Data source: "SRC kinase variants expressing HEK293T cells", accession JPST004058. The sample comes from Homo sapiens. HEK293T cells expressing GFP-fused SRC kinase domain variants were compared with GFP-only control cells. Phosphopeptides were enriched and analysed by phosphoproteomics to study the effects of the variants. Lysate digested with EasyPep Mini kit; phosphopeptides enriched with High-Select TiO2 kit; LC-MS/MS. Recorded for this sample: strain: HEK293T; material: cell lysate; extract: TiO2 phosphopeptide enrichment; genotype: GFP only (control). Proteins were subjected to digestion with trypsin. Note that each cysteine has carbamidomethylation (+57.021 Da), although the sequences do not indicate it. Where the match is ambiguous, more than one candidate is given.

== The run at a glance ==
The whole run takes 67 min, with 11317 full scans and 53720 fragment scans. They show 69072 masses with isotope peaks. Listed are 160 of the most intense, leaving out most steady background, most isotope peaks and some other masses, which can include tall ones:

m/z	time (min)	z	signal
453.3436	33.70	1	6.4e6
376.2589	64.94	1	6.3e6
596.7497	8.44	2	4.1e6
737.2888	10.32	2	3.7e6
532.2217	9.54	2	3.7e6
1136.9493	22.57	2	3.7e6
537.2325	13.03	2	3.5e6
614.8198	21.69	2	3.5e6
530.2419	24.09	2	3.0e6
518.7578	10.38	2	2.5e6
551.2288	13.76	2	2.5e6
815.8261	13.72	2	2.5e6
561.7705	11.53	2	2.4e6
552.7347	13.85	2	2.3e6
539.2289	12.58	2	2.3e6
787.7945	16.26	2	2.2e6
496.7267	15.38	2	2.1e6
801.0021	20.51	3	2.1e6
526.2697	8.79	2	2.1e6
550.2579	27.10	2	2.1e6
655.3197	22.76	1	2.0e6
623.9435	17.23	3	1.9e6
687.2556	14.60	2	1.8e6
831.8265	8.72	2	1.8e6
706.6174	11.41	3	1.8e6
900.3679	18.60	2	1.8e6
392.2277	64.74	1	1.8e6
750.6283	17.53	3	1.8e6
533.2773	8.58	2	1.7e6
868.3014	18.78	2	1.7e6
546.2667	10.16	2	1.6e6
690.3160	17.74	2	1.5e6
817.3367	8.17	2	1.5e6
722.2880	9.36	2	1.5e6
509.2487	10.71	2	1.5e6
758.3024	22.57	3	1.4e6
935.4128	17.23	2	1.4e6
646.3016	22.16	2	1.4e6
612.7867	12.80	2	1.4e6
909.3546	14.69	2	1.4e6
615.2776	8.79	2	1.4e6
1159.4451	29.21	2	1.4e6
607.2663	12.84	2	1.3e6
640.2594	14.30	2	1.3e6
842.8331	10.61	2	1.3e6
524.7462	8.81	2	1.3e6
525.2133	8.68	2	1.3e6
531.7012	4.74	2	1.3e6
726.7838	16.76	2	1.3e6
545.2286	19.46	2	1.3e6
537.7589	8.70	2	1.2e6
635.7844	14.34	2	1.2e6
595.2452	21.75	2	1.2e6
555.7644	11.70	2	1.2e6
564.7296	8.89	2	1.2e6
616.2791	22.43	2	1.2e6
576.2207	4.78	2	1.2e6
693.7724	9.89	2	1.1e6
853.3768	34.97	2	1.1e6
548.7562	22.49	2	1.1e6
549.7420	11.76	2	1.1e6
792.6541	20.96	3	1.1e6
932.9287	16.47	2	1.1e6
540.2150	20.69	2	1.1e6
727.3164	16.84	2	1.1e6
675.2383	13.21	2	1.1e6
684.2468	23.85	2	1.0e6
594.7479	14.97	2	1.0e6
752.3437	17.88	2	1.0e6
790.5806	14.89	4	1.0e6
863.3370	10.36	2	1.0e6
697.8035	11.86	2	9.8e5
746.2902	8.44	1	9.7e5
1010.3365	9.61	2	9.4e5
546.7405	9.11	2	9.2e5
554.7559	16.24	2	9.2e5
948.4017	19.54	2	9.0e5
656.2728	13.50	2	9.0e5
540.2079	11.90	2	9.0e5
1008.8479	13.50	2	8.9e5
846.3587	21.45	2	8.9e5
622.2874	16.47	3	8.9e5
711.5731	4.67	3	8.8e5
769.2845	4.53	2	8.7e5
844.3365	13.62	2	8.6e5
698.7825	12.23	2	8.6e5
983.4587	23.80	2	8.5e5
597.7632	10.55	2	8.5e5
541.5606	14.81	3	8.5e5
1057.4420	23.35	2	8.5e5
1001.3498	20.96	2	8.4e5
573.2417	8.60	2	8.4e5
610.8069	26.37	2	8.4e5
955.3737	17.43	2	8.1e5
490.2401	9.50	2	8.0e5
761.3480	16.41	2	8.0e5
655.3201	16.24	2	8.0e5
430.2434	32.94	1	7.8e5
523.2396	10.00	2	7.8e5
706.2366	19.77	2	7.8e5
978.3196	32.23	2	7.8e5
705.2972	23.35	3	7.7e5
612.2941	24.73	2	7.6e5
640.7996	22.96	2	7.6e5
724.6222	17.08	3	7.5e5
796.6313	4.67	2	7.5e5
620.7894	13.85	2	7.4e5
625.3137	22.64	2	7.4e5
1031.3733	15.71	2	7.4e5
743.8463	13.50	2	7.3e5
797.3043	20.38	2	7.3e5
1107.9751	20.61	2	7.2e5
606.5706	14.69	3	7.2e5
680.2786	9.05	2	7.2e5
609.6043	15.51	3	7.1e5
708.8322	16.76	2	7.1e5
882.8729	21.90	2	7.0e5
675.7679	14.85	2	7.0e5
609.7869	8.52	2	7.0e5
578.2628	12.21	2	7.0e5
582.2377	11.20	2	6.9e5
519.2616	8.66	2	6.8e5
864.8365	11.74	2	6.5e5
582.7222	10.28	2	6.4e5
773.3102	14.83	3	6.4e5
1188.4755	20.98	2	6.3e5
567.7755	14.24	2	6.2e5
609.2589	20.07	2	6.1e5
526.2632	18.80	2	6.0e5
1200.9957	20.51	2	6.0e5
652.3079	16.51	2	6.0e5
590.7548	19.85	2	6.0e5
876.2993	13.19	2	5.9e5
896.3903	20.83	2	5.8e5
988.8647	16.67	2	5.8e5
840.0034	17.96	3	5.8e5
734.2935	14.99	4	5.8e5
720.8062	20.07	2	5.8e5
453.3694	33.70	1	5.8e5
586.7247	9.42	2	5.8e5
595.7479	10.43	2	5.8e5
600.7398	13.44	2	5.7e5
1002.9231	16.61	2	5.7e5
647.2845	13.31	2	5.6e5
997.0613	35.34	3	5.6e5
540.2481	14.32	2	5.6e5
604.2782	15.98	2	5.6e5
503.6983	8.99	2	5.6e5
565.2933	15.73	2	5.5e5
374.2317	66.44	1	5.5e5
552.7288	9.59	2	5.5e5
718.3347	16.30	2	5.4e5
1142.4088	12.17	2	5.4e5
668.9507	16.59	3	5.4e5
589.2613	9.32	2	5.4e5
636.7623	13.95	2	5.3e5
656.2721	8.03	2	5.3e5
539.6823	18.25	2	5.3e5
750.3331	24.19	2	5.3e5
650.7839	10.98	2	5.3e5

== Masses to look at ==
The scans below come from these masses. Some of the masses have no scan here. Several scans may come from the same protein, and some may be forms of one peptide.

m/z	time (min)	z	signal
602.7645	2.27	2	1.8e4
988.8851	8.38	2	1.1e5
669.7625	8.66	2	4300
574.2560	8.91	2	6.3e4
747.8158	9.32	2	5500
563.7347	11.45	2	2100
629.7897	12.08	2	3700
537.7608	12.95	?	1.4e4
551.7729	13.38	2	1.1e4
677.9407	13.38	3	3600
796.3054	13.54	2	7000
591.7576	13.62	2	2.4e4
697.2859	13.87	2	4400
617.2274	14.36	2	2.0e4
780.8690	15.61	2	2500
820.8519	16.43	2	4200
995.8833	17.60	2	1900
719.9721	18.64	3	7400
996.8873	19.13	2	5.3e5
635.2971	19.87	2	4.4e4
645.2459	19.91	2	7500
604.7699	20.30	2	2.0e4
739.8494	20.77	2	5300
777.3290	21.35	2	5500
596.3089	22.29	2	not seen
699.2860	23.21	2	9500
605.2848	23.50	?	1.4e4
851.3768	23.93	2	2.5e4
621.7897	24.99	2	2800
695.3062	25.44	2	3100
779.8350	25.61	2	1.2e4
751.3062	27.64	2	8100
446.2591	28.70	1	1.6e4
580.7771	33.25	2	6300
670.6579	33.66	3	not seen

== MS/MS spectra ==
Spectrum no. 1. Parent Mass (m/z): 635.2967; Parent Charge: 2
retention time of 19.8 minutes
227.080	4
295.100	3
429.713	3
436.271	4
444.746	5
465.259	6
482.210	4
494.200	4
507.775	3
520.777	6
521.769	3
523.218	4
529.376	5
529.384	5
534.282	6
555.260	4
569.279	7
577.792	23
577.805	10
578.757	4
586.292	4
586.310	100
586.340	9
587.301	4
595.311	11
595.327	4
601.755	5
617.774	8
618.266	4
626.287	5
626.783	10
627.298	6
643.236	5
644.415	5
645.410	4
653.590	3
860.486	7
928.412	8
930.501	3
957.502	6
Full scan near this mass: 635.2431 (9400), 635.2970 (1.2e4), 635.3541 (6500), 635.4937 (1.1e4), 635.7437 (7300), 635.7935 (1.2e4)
Matched peaks: y4 = 529.38, y5 +D = 644.42, y10^2+ = 577.79, y10-NH3^2+ = 569.28, b7-H3PO4 = 643.24, parent-H3PO4^2+ = 586.31, parent-H2O^2+ = 626.29, parent-NH3^2+ = 626.78, int(T(+79.97)DLL) = 523.22
Call: DGSNAT(+79.97)DLLRK
Estimated confidence: 25%
Lower-ranked matches: DGS(+79.97)NATDLLRK, probability 25%
Localization is not certain.
Protein: RNA-binding protein 45 (RBM45, Q8IUH3), if the peptide is right

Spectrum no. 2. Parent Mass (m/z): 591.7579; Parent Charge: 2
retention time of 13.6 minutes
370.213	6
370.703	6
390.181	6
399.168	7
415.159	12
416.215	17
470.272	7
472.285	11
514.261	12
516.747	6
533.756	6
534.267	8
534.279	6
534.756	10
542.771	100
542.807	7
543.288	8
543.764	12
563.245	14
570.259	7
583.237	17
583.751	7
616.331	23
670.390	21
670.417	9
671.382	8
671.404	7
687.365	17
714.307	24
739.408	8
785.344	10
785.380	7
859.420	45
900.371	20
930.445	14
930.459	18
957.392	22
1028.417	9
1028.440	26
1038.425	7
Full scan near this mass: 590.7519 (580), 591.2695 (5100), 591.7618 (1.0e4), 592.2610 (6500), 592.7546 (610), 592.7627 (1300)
Matched peaks: y6 = 714.31, y7 +A = 785.34, y8 +D = 900.37, y9 +G = 957.39, y11^2+ +PA = 563.25, y4-H3PO4 = 416.22, y6-H3PO4 = 616.33, y7-H3PO4 = 687.37, y9-H3PO4 = 859.42, y10-H3PO4 = 930.46, y11-H3PO4^2+ = 514.26, parent-H3PO4^2+ = 542.77, parent-NH3^2+ = 583.24
Call: GPAGDATVAS(+79.97)EK
Estimated confidence: 95%
Lower-ranked matches: GPAGDAT(+79.97)VASEK, probability 5%
Localization is not certain.
Protein: Neutral amino acid transporter B(0) (SLC1A5, Q15758)

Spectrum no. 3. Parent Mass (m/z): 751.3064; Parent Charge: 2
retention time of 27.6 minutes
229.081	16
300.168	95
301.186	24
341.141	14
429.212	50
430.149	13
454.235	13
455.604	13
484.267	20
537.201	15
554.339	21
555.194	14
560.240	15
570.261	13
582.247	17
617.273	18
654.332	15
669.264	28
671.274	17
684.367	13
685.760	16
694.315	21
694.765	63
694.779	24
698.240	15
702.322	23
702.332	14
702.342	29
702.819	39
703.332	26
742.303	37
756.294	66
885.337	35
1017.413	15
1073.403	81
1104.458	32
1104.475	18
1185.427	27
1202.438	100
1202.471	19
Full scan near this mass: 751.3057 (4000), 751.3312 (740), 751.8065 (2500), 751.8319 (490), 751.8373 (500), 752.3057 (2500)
Matched peaks: y3 +PGK = 301.19, y7 = 669.26, y8 +S = 756.29, y9 +E = 885.34, y11 +GM = 1073.40, y11^2+ = 537.20, y12 +E = 1202.44, y13^2+ +W = 694.77, b2 +IW = 300.17, b3 +E = 429.21, b5 +GM = 617.27, y12-H3PO4 = 1104.46, y12-NH3 = 1185.43, y13-H2O^2+ = 685.76, parent-H3PO4^2+ = 702.32, parent-H2O^2+ = 742.30, parent-H3PO4^2+ 13C = 702.82
Call: IWEGMESSGGS(+79.97)PGK
Estimated confidence: 85%
Lower-ranked matches: IWEGMESS(+79.97)GGSPGK, probability 10%
Localization is not certain.
Protein: Pleckstrin homology domain-containing family G member 3 (PLEKHG3, A1L390)

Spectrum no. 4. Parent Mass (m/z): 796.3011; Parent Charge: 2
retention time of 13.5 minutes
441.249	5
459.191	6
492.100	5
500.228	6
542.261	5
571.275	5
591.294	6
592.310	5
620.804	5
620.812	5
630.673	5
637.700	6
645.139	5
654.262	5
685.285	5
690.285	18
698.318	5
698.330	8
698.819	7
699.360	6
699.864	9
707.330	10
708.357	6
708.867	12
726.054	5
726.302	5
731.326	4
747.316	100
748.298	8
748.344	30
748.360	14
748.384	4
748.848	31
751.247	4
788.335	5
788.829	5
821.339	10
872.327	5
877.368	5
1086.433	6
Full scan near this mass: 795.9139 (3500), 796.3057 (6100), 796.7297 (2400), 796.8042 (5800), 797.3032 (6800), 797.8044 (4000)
Matched peaks: y7 = 821.34, y11-H3PO4^2+ = 571.28, parent-H3PO4^2+ = 747.32
Call: AGGS(+79.97)PASYHGSTS(+79.97)PR
Estimated confidence: 20%
Lower-ranked matches: AGGSPASY(+79.97)HGSTS(+79.97)PR, probability 15%; AGGS(+79.97)PASYHGS(+79.97)TSPR, probability 5%; AGGSPASY(+79.97)HGS(+79.97)TSPR, probability 5%
Localization is not certain.
Protein: Isoform 2 of Epsin-2 (EPN2, O95208-2) (or a close relative), if the peptide is right

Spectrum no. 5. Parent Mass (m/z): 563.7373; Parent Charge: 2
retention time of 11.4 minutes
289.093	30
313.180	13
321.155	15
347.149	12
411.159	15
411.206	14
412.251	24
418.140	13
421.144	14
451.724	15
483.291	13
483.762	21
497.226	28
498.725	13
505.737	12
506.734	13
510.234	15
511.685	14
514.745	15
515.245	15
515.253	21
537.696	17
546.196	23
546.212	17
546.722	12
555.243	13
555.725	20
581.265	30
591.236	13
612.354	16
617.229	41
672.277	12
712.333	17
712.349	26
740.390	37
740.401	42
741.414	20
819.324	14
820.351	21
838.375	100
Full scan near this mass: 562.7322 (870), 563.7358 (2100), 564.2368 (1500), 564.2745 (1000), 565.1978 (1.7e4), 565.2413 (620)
Matched peaks: y3 +S(+79.97)PK = 411.16, y4 +V = 510.23, y5 +A = 581.27, y7 +EQ = 838.38, b2 +CQ = 289.09, b3 +E = 418.14, b4 +Q = 546.20, b5 +A = 617.23, y3-H3PO4 = 313.18, y4-H3PO4 = 412.25, y5-H3PO4 = 483.29, y7-H3PO4 = 740.39, y7-H2O = 820.35, parent-H3PO4^2+ = 514.75, parent-H3PO4^2+ 13C = 515.25
Call: CQEQAVS(+79.97)PK
Estimated confidence: 99%
Lower-ranked matches: none
Protein: RAB6-interacting golgin (GORAB, Q5T7V8)

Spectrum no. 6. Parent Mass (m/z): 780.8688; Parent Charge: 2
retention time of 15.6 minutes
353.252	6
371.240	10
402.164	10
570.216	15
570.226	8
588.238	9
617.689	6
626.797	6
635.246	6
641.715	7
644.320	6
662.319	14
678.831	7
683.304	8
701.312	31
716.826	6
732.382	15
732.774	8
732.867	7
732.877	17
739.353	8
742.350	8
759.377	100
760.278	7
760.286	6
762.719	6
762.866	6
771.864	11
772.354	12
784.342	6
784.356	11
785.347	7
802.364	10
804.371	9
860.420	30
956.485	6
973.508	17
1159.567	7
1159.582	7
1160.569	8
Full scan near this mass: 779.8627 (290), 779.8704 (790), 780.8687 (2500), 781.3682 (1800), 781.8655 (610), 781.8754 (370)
Matched peaks: y6 = 662.32, y7 +P = 759.38, y8 +T = 860.42, y9 +L = 973.51, y11 +GE = 1159.57, y12^2+ +Q = 644.32, b4 = 402.16, b7 +GEL = 701.31, b8 +T = 802.36, y7-NH3 = 742.35, y9-NH3 = 956.49, y13-H2O^2+ = 678.83, b6-H2O = 570.22, b7-H2O = 683.30, b8-H2O = 784.34, parent-H2O^2+ = 771.86, parent-NH3^2+ = 772.35, y11 13C = 1160.57
Call: EGSQGELTPANSQSR
Estimated confidence: 90%
Lower-ranked matches: none
Protein: COP9 signalosome complex subunit 1 (GPS1, Q13098)

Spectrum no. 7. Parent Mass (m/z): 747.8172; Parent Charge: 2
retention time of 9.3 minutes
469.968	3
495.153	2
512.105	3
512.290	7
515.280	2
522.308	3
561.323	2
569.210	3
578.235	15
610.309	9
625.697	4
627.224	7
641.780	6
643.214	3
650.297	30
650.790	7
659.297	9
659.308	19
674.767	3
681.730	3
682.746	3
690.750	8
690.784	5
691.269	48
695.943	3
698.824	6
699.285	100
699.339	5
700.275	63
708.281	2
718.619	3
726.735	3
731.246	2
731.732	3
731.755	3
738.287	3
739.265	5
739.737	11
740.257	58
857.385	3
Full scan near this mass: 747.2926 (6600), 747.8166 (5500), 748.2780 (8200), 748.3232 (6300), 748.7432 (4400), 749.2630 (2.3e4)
Matched peaks: y5 = 515.28, b13^2+ = 674.77, parent-H3PO4^2+ = 698.82
Call: GNEPGSDRS(+79.97)PSPSK
Estimated confidence: 40%
Lower-ranked matches: GNEPGS(+79.97)DRSPSPSK, probability 10%
Localization is not certain.
Protein: Regulation of nuclear pre-mRNA domain-containing protein 2 (RPRD2, Q5VT52), if the peptide is right

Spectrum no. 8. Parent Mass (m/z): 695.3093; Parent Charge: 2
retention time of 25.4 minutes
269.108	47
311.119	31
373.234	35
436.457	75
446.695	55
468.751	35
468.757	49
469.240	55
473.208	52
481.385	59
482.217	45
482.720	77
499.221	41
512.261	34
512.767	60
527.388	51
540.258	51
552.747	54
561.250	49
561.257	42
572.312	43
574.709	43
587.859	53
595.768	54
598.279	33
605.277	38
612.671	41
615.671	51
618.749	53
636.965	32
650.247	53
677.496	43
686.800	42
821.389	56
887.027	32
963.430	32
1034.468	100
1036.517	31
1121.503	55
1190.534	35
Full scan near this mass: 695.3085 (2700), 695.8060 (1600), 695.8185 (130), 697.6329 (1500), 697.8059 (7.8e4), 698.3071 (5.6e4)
Matched peaks: nothing assigned
Call: no reliable match

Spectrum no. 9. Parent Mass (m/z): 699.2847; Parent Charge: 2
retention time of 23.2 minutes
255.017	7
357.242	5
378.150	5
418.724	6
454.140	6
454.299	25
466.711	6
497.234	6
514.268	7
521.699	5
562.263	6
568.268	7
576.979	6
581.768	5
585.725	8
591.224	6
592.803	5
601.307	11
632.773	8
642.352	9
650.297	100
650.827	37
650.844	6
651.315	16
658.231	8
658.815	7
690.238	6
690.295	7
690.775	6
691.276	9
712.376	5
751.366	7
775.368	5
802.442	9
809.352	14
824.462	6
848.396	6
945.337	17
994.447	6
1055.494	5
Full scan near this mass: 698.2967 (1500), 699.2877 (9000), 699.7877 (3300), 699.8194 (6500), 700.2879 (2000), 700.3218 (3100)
Matched peaks: y6 = 642.35, y7 +S(+79.97) = 809.35, y8-H3PO4 = 824.46, y11-H3PO4^2+ = 581.77, b4-H3PO4 = 378.15, b6-H3PO4 = 658.23, parent-H3PO4^2+ = 650.30, parent-NH3^2+ = 690.78, parent-NH3^2+ 13C = 691.28
Call: HNGS(+79.97)LS(+79.97)PGLEAR
Estimated confidence: 90%
Lower-ranked matches: none
Protein: 182 kDa tankyrase-1-binding protein (TNKS1BP1, Q9C0C2)

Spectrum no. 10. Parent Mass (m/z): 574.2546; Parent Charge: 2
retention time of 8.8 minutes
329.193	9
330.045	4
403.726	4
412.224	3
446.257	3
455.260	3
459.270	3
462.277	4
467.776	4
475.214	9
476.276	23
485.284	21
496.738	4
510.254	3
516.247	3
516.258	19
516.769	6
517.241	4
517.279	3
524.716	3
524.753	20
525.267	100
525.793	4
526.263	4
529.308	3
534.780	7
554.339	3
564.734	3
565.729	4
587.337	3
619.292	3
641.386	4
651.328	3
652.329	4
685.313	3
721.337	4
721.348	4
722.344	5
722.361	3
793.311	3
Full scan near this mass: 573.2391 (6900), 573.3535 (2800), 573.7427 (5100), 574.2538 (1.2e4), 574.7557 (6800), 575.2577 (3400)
Matched peaks: y3 +PGR = 329.19, b5 = 652.33, b5-H3PO4 = 554.34, b6-H3PO4 = 721.34, parent-H3PO4^2+ = 525.27
Call: KRS(+79.97)SLS(+79.97)PGR
Estimated confidence: 60%
Lower-ranked matches: KRSS(+79.97)LS(+79.97)PGR, probability 25%
Localization is not certain.
Protein: Probable ATP-dependent RNA helicase DDX23 (DDX23, Q9BUQ8)

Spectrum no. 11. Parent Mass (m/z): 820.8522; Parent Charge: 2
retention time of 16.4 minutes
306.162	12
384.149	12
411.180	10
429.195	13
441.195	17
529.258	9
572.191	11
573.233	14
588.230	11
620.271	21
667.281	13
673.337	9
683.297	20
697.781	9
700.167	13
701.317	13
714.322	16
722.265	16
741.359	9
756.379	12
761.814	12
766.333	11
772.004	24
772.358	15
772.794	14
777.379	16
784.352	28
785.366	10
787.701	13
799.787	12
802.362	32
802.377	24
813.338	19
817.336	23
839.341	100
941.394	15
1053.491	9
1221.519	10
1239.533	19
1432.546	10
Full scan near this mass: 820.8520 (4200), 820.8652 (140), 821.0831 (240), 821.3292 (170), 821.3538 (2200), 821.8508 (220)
Matched peaks: y7 = 839.34, y9 +LT = 1053.49, y11 +GE = 1239.53, y11^2+ = 620.27, b6 = 588.23, b7 +L = 701.32, b8 +T = 802.36, y7-H3PO4 = 741.36, y11-H2O = 1221.52, b4-H2O = 384.15, b7-H2O = 683.30, b8-H2O = 784.35
Call: EGSQGELTPANSQS(+79.97)R
Estimated confidence: 45%
Lower-ranked matches: EGSQGELTPANS(+79.97)QSR, probability 45%
Localization is not certain.
Protein: COP9 signalosome complex subunit 1 (GPS1, Q13098)

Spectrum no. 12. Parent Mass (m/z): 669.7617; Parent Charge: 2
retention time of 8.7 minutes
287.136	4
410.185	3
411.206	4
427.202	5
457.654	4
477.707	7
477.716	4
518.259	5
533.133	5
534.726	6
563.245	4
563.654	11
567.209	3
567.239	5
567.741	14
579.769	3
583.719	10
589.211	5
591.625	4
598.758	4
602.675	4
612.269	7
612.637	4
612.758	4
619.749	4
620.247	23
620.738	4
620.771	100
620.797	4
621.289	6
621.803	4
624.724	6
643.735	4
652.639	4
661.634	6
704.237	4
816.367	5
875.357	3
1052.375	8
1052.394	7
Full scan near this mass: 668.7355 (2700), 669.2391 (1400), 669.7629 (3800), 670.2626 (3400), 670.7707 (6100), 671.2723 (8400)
Matched peaks: y5 = 589.21, y6 +D = 704.24, y9 +PNH = 1052.39, y10^2+ +N = 583.72, b3 +TAN = 287.14, y9-H3PO4^2+ = 477.71, y10-H3PO4^2+ = 534.73, parent-H3PO4^2+ = 620.77
Call: TANPNHDMSGS(+79.97)K
Estimated confidence: 55%
Lower-ranked matches: TANPNHDMS(+79.97)GSK, probability 30%
Localization is not certain.
Protein: UPF0711 protein C18orf21 (C18orf21, Q32NC0)

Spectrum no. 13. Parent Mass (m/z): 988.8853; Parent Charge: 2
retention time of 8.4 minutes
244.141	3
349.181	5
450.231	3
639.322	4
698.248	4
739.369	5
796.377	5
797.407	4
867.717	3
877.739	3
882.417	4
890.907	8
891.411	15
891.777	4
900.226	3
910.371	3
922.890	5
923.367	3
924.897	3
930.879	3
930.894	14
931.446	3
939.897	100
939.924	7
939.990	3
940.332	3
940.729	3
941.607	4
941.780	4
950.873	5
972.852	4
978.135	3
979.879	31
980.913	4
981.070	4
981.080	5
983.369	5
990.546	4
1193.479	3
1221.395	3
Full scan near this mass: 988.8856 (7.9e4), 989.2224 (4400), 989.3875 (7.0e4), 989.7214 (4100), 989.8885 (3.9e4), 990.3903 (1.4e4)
Matched peaks: y3 +SSR = 349.18, y4 +T = 450.23, y7 +TST = 739.37, y8 +G = 796.38, b2 +SR = 244.14, b6 = 698.25, b11-NH3 = 1221.40, parent-H3PO4^2+ = 939.90, parent-H2O^2+ = 979.88
Call: SRTGS(+79.97)ESS(+79.97)QTGTSTTSSR
Estimated confidence: 15%
Lower-ranked matches: SRT(+79.97)GSESS(+79.97)QTGTSTTSSR, probability 10%; SRTGS(+79.97)ES(+79.97)SQTGTSTTSSR, probability 10%; SRT(+79.97)GSES(+79.97)SQTGTSTTSSR, probability 10%
Localization is not certain.
Protein: Eukaryotic translation initiation factor 4B (EIF4B, P23588), if the peptide is right

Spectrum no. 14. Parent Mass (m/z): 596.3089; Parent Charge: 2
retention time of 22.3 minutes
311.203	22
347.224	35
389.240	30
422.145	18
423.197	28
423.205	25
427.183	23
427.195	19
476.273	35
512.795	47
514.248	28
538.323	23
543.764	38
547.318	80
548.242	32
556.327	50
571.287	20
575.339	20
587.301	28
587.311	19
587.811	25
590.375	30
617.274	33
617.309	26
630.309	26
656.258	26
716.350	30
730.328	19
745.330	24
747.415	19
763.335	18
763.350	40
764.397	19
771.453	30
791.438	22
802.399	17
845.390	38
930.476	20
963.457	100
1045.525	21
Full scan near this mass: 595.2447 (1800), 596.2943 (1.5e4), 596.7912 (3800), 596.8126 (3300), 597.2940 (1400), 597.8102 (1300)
Matched peaks: y3 +LSK = 347.22, y4 +E = 476.27, y5 +V = 575.34, y7 +PV = 771.45, b5 = 617.27, b6 +V = 716.35, b7 +E = 845.39, b7^2+ = 423.20, b9 +LS = 1045.53, b7-H3PO4 = 747.42, b9-H2O^2+ = 514.25, parent-H3PO4^2+ = 547.32, parent-H2O^2+ = 587.30, int(PVVEL) = 538.32
Call: PRS(+79.97)PVVELSK
Estimated confidence: 98%
Lower-ranked matches: none
Protein: Beta-adrenergic receptor kinase 1 (GRK2, P25098)

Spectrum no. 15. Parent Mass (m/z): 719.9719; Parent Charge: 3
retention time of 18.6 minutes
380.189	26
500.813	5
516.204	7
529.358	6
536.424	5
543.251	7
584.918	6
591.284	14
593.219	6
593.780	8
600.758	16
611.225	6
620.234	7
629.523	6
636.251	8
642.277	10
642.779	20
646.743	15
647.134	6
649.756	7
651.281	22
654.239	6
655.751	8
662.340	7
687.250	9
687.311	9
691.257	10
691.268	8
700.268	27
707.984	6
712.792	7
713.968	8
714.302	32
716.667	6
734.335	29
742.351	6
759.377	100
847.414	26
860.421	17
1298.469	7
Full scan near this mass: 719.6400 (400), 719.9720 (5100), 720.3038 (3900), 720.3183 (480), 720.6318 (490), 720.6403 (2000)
Compared with scan 6, the neutral mass is about 597.17 Da heavier. Recurring here: scan 6's y7 and y8. Shifted by that mass: scan 6's b7 to 1298.47 (b11 here).
Matched peaks: y5 = 591.28, y7 +PA = 759.38, y7^2+ = 380.19, y8 +T = 860.42, b11 = 1298.47, b11^2+ = 649.76, b12^2+ +T = 700.27, y7-NH3 = 742.35, b6-NH3 = 687.25, b11-H3PO4^2+ = 600.76, b12-H3PO4^2+ = 651.28, b12-H2O^2+ = 691.27, parent-H3PO4^3+ = 687.31, parent-H2O^3+ = 713.97, parent-NH3^3+ = 714.30
Call: S(+79.97)PPREGS(+79.97)QGELTPANSQSR
Estimated confidence: 60%
Lower-ranked matches: none
Protein: COP9 signalosome complex subunit 1 (GPS1, Q13098), if the peptide is right

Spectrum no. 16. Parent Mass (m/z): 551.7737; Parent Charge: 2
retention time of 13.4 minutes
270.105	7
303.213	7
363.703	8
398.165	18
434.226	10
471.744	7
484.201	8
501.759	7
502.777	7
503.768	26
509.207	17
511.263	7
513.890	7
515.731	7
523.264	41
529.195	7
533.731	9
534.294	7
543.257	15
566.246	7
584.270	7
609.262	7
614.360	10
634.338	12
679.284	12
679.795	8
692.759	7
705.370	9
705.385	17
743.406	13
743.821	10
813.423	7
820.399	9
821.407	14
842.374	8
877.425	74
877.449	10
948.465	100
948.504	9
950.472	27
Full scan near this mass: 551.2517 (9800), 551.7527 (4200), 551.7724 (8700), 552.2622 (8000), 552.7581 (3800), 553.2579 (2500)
Against scan 2, this peptide measures about 79.97 Da lighter. Shifted by that mass, divided by the ion's charge: scan 2's y6 to 634.34, y7 to 705.39, y8 to 820.40, y9 to 877.43, y11^2+ to 523.26.
Matched peaks: y4 = 434.23, y6 +TV = 634.34, y7 +A = 705.39, y8 +D = 820.40, y9 +G = 877.43, y10 +A = 948.47, y11^2+ +P = 523.26, b5 = 398.17, parent-NH3^2+ = 543.26
Call: GPAGDATVASEK
Estimated confidence: 99%
Lower-ranked matches: none
Protein: Neutral amino acid transporter B(0) (SLC1A5, Q15758)

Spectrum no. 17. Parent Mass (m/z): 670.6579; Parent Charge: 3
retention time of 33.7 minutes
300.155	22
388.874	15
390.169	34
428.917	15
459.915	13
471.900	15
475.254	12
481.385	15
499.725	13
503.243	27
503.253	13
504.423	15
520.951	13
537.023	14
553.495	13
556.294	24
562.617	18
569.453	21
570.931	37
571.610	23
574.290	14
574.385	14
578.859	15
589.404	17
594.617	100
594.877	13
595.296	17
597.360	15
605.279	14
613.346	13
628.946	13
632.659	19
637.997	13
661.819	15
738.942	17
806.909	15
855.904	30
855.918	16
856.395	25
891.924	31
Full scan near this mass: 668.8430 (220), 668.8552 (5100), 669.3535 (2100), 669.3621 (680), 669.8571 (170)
Matched peaks: y15^2+ = 855.90, y16^3+ +A = 594.62, b3 +VEA = 300.16, y7-NH3^2+ = 390.17, y15-H3PO4^2+ = 806.91, parent-H3PO4^3+ = 638.00
Call: VEAPEYIPISDDPKAS(+79.97)AK
Estimated confidence: 25%
Lower-ranked matches: VEAPEY(+79.97)IPISDDPKASAK, probability 20%; VEAPEYIPIS(+79.97)DDPKASAK, probability 15%
Localization is not certain.
Protein: Lysine-rich nucleolar protein 1 (KNOP1, Q1ED39), if the peptide is right

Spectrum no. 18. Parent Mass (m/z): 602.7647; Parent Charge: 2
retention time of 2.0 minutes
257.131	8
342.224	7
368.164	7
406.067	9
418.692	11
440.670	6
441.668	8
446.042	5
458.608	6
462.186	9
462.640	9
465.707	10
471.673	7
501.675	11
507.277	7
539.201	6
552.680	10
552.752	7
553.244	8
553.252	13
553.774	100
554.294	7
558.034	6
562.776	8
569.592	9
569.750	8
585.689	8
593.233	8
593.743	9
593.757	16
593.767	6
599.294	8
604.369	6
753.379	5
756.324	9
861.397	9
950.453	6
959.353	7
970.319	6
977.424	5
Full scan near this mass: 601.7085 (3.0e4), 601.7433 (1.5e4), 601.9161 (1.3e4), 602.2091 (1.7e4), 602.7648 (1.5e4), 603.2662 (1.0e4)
Matched peaks: y5 = 507.28, b9 = 959.35, y10-H3PO4 = 950.45, parent-H3PO4^2+ = 553.77, parent-H2O^2+ = 593.76
Call: RESAS(+79.97)SSSSVK
Estimated confidence: 30%
Lower-ranked matches: RES(+79.97)ASSSSSVK, probability 25%; RESASS(+79.97)SSSVK, probability 25%
Localization is not certain.
Protein: DNA methyltransferase 1-associated protein 1 (DMAP1, Q9NPF5)

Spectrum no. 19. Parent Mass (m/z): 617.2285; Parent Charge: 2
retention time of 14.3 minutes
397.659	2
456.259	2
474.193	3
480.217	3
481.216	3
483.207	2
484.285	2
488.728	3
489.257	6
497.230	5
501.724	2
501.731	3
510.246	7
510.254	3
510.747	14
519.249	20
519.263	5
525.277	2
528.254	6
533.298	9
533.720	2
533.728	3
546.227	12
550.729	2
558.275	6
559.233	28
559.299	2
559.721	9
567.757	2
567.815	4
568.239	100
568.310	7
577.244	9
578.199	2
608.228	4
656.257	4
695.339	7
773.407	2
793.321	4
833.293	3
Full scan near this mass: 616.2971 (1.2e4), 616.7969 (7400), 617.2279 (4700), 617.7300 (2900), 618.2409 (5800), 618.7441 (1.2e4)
Matched peaks: y3 +WQR = 489.26, y4 +S(+79.97) = 656.26, y5 +H = 793.32, y7^2+ +TA = 483.21, y8^2+ +T = 533.73, b5 = 578.20, y4-H3PO4 = 558.28, y5-H3PO4 = 695.34, y7-H2O^2+ = 474.19, b5-H3PO4 = 480.22, b7-H3PO4 = 833.29, parent-H3PO4^2+ = 568.24, parent-H2O^2+ = 608.23
Call: S(+79.97)TTAHS(+79.97)WQR
Estimated confidence: 95%
Lower-ranked matches: none
Protein: G patch domain-containing protein 8 (GPATCH8, Q9UKJ3)

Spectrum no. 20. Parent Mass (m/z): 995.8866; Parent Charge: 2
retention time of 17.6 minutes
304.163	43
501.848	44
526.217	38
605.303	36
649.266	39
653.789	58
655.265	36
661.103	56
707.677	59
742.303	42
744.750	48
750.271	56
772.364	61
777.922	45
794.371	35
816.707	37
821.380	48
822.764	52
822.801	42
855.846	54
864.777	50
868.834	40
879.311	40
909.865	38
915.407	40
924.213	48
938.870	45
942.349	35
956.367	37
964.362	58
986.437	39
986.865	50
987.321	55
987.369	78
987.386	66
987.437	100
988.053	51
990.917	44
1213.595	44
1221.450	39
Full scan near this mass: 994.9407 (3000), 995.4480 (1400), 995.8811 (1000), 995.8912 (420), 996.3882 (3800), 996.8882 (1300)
Matched peaks: y2 +ER = 304.16, b11 = 1221.45, b5-NH3 = 526.22, b6-NH3 = 655.27, b7-NH3 = 742.30, parent-H2O^2+ = 986.87, parent-NH3^2+ = 987.37
Call: QEPTSESSMEDS(+79.97)PTTER
Estimated confidence: 50%
Lower-ranked matches: none
Protein: TATA-binding protein-associated factor 172 (BTAF1, O14981), if the peptide is right

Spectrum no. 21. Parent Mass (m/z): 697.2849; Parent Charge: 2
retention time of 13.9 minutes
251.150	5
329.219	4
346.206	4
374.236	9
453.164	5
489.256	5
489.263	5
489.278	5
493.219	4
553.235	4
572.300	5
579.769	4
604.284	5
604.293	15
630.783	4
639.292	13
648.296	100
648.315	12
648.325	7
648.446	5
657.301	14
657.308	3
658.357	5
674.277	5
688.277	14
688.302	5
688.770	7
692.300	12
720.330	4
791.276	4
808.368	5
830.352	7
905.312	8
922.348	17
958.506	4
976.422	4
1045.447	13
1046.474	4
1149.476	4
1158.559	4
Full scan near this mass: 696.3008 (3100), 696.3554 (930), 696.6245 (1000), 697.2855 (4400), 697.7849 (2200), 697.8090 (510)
Matched peaks: y3 +NLK = 374.24, y4 +D = 489.26, y5 +D = 604.29, b7 = 905.31, b7^2+ = 453.16, y6-H2O = 657.31, b6-H3PO4 = 692.30, b8-H3PO4 = 922.35, b10-H3PO4 = 1149.48, parent-H3PO4^2+ = 648.30, parent-H2O^2+ = 688.28, parent-NH3^2+ = 688.77
Call: EKT(+79.97)S(+79.97)LADDNLK
Estimated confidence: 90%
Lower-ranked matches: none
Protein: Dystonin (DST, Q03001)

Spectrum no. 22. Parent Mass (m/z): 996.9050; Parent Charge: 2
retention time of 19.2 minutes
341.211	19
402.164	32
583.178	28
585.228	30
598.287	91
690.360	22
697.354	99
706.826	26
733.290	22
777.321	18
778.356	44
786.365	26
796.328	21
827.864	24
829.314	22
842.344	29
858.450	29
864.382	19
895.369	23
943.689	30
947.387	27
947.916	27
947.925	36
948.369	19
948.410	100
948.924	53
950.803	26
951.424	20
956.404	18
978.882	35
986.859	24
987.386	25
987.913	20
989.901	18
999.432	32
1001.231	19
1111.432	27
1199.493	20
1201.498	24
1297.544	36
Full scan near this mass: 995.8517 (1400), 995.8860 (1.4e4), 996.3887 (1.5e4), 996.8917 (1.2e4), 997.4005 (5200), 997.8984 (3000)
Matched peaks: y8 = 864.38, y9 +S = 951.42, y10 +C = 1111.43, y12 +VS = 1297.54, y14^2+ +T(+79.97)L = 796.33, b4 = 402.16, b5 +T(+79.97) = 583.18, b6-H3PO4 = 598.29, b7-H3PO4 = 697.35, b7-H2O = 777.32, parent-H3PO4^2+ = 947.92, parent-H2O^2+ = 987.91
Call: ASNET(+79.97)LVSCSSSGSDQQR
Estimated confidence: 80%
Lower-ranked matches: AS(+79.97)NETLVSCSSSGSDQQR, probability 10%
Localization is not certain.
Protein: Spermatogenesis-associated protein 33 (SPATA33, Q96N06)

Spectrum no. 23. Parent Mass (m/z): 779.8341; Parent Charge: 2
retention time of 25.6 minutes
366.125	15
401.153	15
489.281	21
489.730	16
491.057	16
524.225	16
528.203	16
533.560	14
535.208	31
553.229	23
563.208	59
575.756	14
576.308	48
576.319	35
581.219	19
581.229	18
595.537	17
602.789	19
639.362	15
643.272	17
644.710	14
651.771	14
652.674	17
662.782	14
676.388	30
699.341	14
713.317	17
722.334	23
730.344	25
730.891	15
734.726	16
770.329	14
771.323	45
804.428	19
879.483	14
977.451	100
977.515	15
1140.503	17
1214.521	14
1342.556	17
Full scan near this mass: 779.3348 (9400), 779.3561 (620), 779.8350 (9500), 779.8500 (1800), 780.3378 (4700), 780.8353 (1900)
Matched peaks: y4 = 489.28, y5 +S = 576.31, y7 +EV = 804.43, y10 +S(+79.97)QD = 1214.52, parent-NH3^2+ = 771.32
Call: AWSS(+79.97)QDEVSTNVR
Estimated confidence: 60%
Lower-ranked matches: AWS(+79.97)SQDEVSTNVR, probability 25%
Localization is not certain.
Protein: Pleckstrin homology domain-containing family G member 3 (PLEKHG3, A1L390)

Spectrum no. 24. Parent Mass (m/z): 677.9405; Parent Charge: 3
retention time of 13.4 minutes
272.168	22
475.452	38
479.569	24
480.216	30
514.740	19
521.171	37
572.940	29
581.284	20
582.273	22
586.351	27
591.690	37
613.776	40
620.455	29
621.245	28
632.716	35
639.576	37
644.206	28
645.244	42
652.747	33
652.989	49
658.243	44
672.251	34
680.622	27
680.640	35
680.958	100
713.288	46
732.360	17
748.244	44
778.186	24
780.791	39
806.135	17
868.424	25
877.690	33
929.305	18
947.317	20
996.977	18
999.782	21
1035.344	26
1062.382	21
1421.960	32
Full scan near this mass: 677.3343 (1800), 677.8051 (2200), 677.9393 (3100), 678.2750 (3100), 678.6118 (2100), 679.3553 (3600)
Matched peaks: y5 = 644.21, y8 +ESS = 947.32, y11^2+ +TES = 632.72, b6 = 582.27, y8-H2O = 929.31, parent-NH3^3+ = 672.25
Call: RGGHSSVSTESESSSFHS(+79.97)S
Estimated confidence: 25%
Lower-ranked matches: RGGHSSVSTESESSS(+79.97)FHSS, probability 20%; RGGHSSVSTESESS(+79.97)SFHSS, probability 10%
Localization is not certain.
Protein: C-X-C chemokine receptor type 4 (CXCR4, P61073), if the peptide is right

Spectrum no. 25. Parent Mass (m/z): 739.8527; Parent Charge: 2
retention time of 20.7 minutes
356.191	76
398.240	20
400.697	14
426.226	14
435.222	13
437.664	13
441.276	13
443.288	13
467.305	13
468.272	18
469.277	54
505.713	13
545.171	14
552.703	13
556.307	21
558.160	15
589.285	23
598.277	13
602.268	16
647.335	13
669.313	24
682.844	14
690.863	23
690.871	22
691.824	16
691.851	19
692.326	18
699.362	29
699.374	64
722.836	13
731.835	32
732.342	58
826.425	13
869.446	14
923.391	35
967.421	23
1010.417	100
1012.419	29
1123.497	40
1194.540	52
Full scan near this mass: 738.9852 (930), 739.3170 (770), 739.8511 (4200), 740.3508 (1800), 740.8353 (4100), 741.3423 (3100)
Matched peaks: y6 = 699.36, y8 +GS(+79.97) = 923.39, y9 +S = 1010.42, y9^2+ = 505.71, y10 +L = 1123.50, y11 +A = 1194.54, b5 = 356.19, b6 +L = 469.28, b7 +S = 556.31, parent-H3PO4^2+ = 690.86
Call: AAAAALSGS(+79.97)PPQTEK
Estimated confidence: 60%
Lower-ranked matches: none
Protein: Putative E3 ubiquitin-protein ligase UNKL (UNKL, Q9H9P5), if the peptide is right

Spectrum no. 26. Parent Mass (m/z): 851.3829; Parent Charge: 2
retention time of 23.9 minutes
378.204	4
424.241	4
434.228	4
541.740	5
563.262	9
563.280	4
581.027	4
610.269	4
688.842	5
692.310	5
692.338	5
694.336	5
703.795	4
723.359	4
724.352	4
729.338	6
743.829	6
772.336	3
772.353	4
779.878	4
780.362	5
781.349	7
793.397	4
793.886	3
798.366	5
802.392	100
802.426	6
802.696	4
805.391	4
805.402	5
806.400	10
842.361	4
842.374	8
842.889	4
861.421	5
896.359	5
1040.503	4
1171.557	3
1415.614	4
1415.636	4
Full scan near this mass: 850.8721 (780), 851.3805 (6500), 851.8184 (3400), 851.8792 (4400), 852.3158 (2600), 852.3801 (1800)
Matched peaks: y4 = 434.23, y5 +E = 563.26, y6 +E = 692.31, y7 +L = 805.39, b8 = 896.36, y13-H3PO4^2+ = 694.34, b8-H3PO4 = 798.37, b10-H3PO4 = 1040.50, parent-NH3^2+ = 842.36, y7 13C = 806.40
Call: NTASQNS(+79.97)ILEEGETK picked at isotope +1
Estimated confidence: 85%
Lower-ranked matches: none
Protein: Disks large-associated protein 5 (DLGAP5, Q15398)

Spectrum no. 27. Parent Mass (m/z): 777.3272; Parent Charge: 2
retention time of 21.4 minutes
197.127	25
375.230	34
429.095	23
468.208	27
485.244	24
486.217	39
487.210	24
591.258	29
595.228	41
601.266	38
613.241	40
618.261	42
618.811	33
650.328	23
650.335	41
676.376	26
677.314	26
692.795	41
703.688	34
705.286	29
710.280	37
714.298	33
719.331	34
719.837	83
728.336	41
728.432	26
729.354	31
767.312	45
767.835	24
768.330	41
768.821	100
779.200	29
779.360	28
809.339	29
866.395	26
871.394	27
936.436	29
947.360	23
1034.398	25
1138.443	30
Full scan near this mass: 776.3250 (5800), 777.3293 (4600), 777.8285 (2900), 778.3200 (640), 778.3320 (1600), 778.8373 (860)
Matched peaks: y3 +ISR = 375.23, y10 = 1138.44, y11^2+ +S = 613.24, b7 = 677.31, y7-H3PO4 = 779.36, y8-H3PO4 = 866.40, y8-NH3 = 947.36, y9-NH3 = 1034.40, b5-H2O = 485.24, b5-NH3 = 486.22, parent-H3PO4^2+ = 728.34, parent-H2O^2+ = 768.33, parent-NH3^2+ = 768.82
Call: QLSSSSSYS(+79.97)GDISR
Estimated confidence: 50%
Lower-ranked matches: QLSSSSSY(+79.97)SGDISR, probability 20%; QLSSSSSYSGDIS(+79.97)R, probability 10%; QLSSSSS(+79.97)YSGDISR, probability 10%
Localization is not certain.
Protein: Multidrug resistance-associated protein 1 (ABCC1, P33527)

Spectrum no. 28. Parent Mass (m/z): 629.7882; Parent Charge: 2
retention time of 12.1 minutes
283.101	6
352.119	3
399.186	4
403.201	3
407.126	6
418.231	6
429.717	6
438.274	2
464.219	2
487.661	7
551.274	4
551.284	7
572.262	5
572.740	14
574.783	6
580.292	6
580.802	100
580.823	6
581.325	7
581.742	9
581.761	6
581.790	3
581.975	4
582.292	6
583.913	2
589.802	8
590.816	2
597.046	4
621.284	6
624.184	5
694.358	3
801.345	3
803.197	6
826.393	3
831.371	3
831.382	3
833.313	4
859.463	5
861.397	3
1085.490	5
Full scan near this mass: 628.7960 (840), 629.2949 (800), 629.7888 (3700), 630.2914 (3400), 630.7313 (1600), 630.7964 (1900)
Matched peaks: nothing assigned
Call: unassigned

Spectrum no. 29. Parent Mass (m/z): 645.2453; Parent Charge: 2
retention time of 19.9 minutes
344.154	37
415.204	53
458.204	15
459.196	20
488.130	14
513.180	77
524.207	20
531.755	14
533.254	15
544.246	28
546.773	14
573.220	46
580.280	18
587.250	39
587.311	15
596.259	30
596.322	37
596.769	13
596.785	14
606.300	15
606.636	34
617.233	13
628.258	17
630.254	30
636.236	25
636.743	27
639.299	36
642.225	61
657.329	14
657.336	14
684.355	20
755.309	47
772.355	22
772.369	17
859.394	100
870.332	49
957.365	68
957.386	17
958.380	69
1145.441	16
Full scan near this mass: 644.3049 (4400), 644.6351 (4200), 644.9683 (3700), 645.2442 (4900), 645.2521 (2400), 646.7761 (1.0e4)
Matched peaks: y5 = 513.18, y6 +E = 642.23, y7 +L = 755.31, y8 +D = 870.33, y9 +S = 957.37, y11 +GM = 1145.44, y11^2+ = 573.22, y5-H3PO4 = 415.20, y6-H3PO4 = 544.25, y7-H3PO4 = 657.33, y8-H3PO4 = 772.36, y9-H3PO4 = 859.39, b7-H2O = 630.25, parent-H3PO4^2+ = 596.26, parent-H2O^2+ = 636.24, parent-H2O^2+ 13C = 636.74
Call: GSGMSDLEGS(+79.97)GGR
Estimated confidence: 99%
Lower-ranked matches: none
Protein: Proline-rich protein 5 (PRR5, P85299)

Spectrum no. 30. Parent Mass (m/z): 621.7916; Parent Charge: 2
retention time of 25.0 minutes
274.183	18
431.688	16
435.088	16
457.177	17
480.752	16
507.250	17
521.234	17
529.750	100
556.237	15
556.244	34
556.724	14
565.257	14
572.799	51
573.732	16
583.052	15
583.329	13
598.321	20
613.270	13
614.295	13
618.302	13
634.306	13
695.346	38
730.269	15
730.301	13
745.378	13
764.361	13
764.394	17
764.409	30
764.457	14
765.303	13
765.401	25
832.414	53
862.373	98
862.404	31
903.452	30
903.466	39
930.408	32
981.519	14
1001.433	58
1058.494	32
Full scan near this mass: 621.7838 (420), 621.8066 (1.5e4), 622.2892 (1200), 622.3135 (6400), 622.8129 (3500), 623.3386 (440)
Matched peaks: y2 +VR = 274.18, y6 = 730.27, y8 +SL = 930.41, y9 +A = 1001.43, y10^2+ +Q = 565.26, y7-H3PO4 = 745.38, y8-H3PO4 = 832.41, y9-H3PO4 = 903.45, y10-H2O^2+ = 556.24, y10-NH3^2+ = 556.72, parent-H3PO4^2+ = 572.80, parent-NH3^2+ = 613.27
Call: LQASLS(+79.97)SSDVR
Estimated confidence: 55%
Lower-ranked matches: LQASLSS(+79.97)SDVR, probability 25%; LQASLSSS(+79.97)DVR, probability 20%
Localization is not certain.
Protein: Protein Shroom2 (SHROOM2, Q13796)

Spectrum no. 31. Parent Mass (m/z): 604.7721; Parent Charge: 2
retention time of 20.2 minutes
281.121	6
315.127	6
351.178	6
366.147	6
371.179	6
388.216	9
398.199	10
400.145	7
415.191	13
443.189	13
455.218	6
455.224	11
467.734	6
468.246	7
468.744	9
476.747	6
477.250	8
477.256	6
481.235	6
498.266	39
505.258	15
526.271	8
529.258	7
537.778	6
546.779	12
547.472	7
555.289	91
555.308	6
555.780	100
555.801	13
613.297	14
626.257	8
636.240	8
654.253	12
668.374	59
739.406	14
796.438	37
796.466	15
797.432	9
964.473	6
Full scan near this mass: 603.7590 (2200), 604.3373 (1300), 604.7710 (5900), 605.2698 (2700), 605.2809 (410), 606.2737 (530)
Matched peaks: y4 = 498.27, y5 +G = 555.29, y6 +L = 668.37, y7 +A = 739.41, y8 +G = 796.44, b7 = 654.25, y4-NH3 = 481.24, y10-H3PO4^2+ = 476.75, y11-H3PO4^2+ = 505.26, b4-H3PO4 = 315.13, b6-H3PO4 = 443.19, b7-H2O = 636.24, b8-H3PO4 = 613.30, a7 = 626.26, parent-H3PO4^2+ = 555.78, y10-H3PO4^2+ 13C = 477.25
Call: TGSS(+79.97)GALGPPER
Estimated confidence: 55%
Lower-ranked matches: TGS(+79.97)SGALGPPER, probability 40%
Localization is not certain.
Protein: Protein phosphatase 1 regulatory subunit 12C (PPP1R12C, Q9BZL4)

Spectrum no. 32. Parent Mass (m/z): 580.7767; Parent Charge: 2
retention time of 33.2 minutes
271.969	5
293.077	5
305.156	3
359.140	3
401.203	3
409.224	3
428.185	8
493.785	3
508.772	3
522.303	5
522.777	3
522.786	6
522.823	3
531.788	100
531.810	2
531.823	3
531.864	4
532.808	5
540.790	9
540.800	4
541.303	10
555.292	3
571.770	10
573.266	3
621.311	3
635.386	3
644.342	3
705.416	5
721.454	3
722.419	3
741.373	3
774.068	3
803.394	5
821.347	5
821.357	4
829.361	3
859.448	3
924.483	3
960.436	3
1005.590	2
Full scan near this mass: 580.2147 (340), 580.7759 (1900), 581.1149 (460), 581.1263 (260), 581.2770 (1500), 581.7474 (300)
Matched peaks: y3 +SFR = 409.22, y4 +L = 522.30, y5 +L = 635.39, y6 +S = 722.42, y2-NH3 = 305.16, b4-H3PO4 = 428.19, b7-H2O = 821.36, parent-H3PO4^2+ = 531.79, parent-H2O^2+ = 571.77
Call: RS(+79.97)DSLLSFR
Estimated confidence: 85%
Lower-ranked matches: RSDS(+79.97)LLSFR, probability 10%
Localization is not certain.
Protein: Cdc42 effector protein 1 (CDC42EP1, Q00587)

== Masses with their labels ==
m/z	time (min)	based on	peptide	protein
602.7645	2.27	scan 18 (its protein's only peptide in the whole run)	RESAS(+79.97)SSSSVK (site uncertain)	DMAP1 (rests on one peptide)
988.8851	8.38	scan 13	SRTGS(+79.97)ESS(+79.97)QTGTSTTSSR (only a guess)	EIF4B, if the peptide is right
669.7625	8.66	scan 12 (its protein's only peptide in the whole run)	TANPNHDMSGS(+79.97)K (site uncertain)	C18orf21 (rests on one peptide)
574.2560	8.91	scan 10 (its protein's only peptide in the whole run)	KRS(+79.97)SLS(+79.97)PGR (site uncertain)	DDX23 (rests on one peptide)
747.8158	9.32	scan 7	GNEPGSDRS(+79.97)PSPSK (only a guess)	RPRD2, if the peptide is right
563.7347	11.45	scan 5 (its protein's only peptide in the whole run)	CQEQAVS(+79.97)PK	GORAB (rests on one peptide)
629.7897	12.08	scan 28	no label	-
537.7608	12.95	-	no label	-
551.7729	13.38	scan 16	GPAGDATVASEK	SLC1A5
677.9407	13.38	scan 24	RGGHSSVSTESESSSFHS(+79.97)S (only a guess)	CXCR4, if the peptide is right
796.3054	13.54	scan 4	AGGS(+79.97)PASYHGSTS(+79.97)PR (only a guess)	EPN2 (or a close relative), if the peptide is right
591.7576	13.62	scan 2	GPAGDATVAS(+79.97)EK (site uncertain)	SLC1A5
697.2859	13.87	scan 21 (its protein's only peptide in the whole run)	EKT(+79.97)S(+79.97)LADDNLK	DST (rests on one peptide)
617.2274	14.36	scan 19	S(+79.97)TTAHS(+79.97)WQR	GPATCH8
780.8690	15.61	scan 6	EGSQGELTPANSQSR	GPS1
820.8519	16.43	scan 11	EGSQGELTPANSQS(+79.97)R (site uncertain)	GPS1
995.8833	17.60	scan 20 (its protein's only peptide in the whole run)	QEPTSESSMEDS(+79.97)PTTER (only a guess)	BTAF1, if the peptide is right (rests on one peptide)
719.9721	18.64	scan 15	S(+79.97)PPREGS(+79.97)QGELTPANSQSR (uncertain)	GPS1, if the peptide is right
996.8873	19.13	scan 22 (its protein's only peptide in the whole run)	ASNET(+79.97)LVSCSSSGSDQQR (site uncertain)	SPATA33 (rests on one peptide)
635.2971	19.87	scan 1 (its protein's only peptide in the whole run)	DGSNAT(+79.97)DLLRK (only a guess)	RBM45, if the peptide is right (rests on one peptide)
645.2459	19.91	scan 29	GSGMSDLEGS(+79.97)GGR	PRR5
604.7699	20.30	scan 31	TGSS(+79.97)GALGPPER (site uncertain)	PPP1R12C
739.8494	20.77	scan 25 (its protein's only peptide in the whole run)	AAAAALSGS(+79.97)PPQTEK (uncertain)	UNKL, if the peptide is right (rests on one peptide)
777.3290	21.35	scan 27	QLSSSSSYS(+79.97)GDISR (site uncertain)	ABCC1
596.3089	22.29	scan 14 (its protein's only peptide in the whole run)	PRS(+79.97)PVVELSK	GRK2 (rests on one peptide)
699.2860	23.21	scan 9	HNGS(+79.97)LS(+79.97)PGLEAR	TNKS1BP1
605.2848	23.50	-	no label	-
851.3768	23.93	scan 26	NTASQNS(+79.97)ILEEGETK picked at isotope +1	DLGAP5
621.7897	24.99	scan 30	LQASLS(+79.97)SSDVR (site uncertain)	SHROOM2
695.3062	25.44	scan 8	no label	-
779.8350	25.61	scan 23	AWSS(+79.97)QDEVSTNVR (site uncertain)	PLEKHG3
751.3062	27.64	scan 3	IWEGMESSGGS(+79.97)PGK (site uncertain)	PLEKHG3
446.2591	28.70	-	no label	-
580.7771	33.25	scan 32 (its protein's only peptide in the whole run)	RS(+79.97)DSLLSFR (site uncertain)	CDC42EP1 (rests on one peptide)
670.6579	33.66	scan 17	VEAPEYIPISDDPKAS(+79.97)AK (only a guess)	KNOP1, if the peptide is right

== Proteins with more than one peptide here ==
- Scans 3 and 23: 2 peptides of Pleckstrin homology domain-containing family G member 3 (PLEKHG3, A1L390). These scans cover residues 430-442 and 817-830 of its 1219 residues.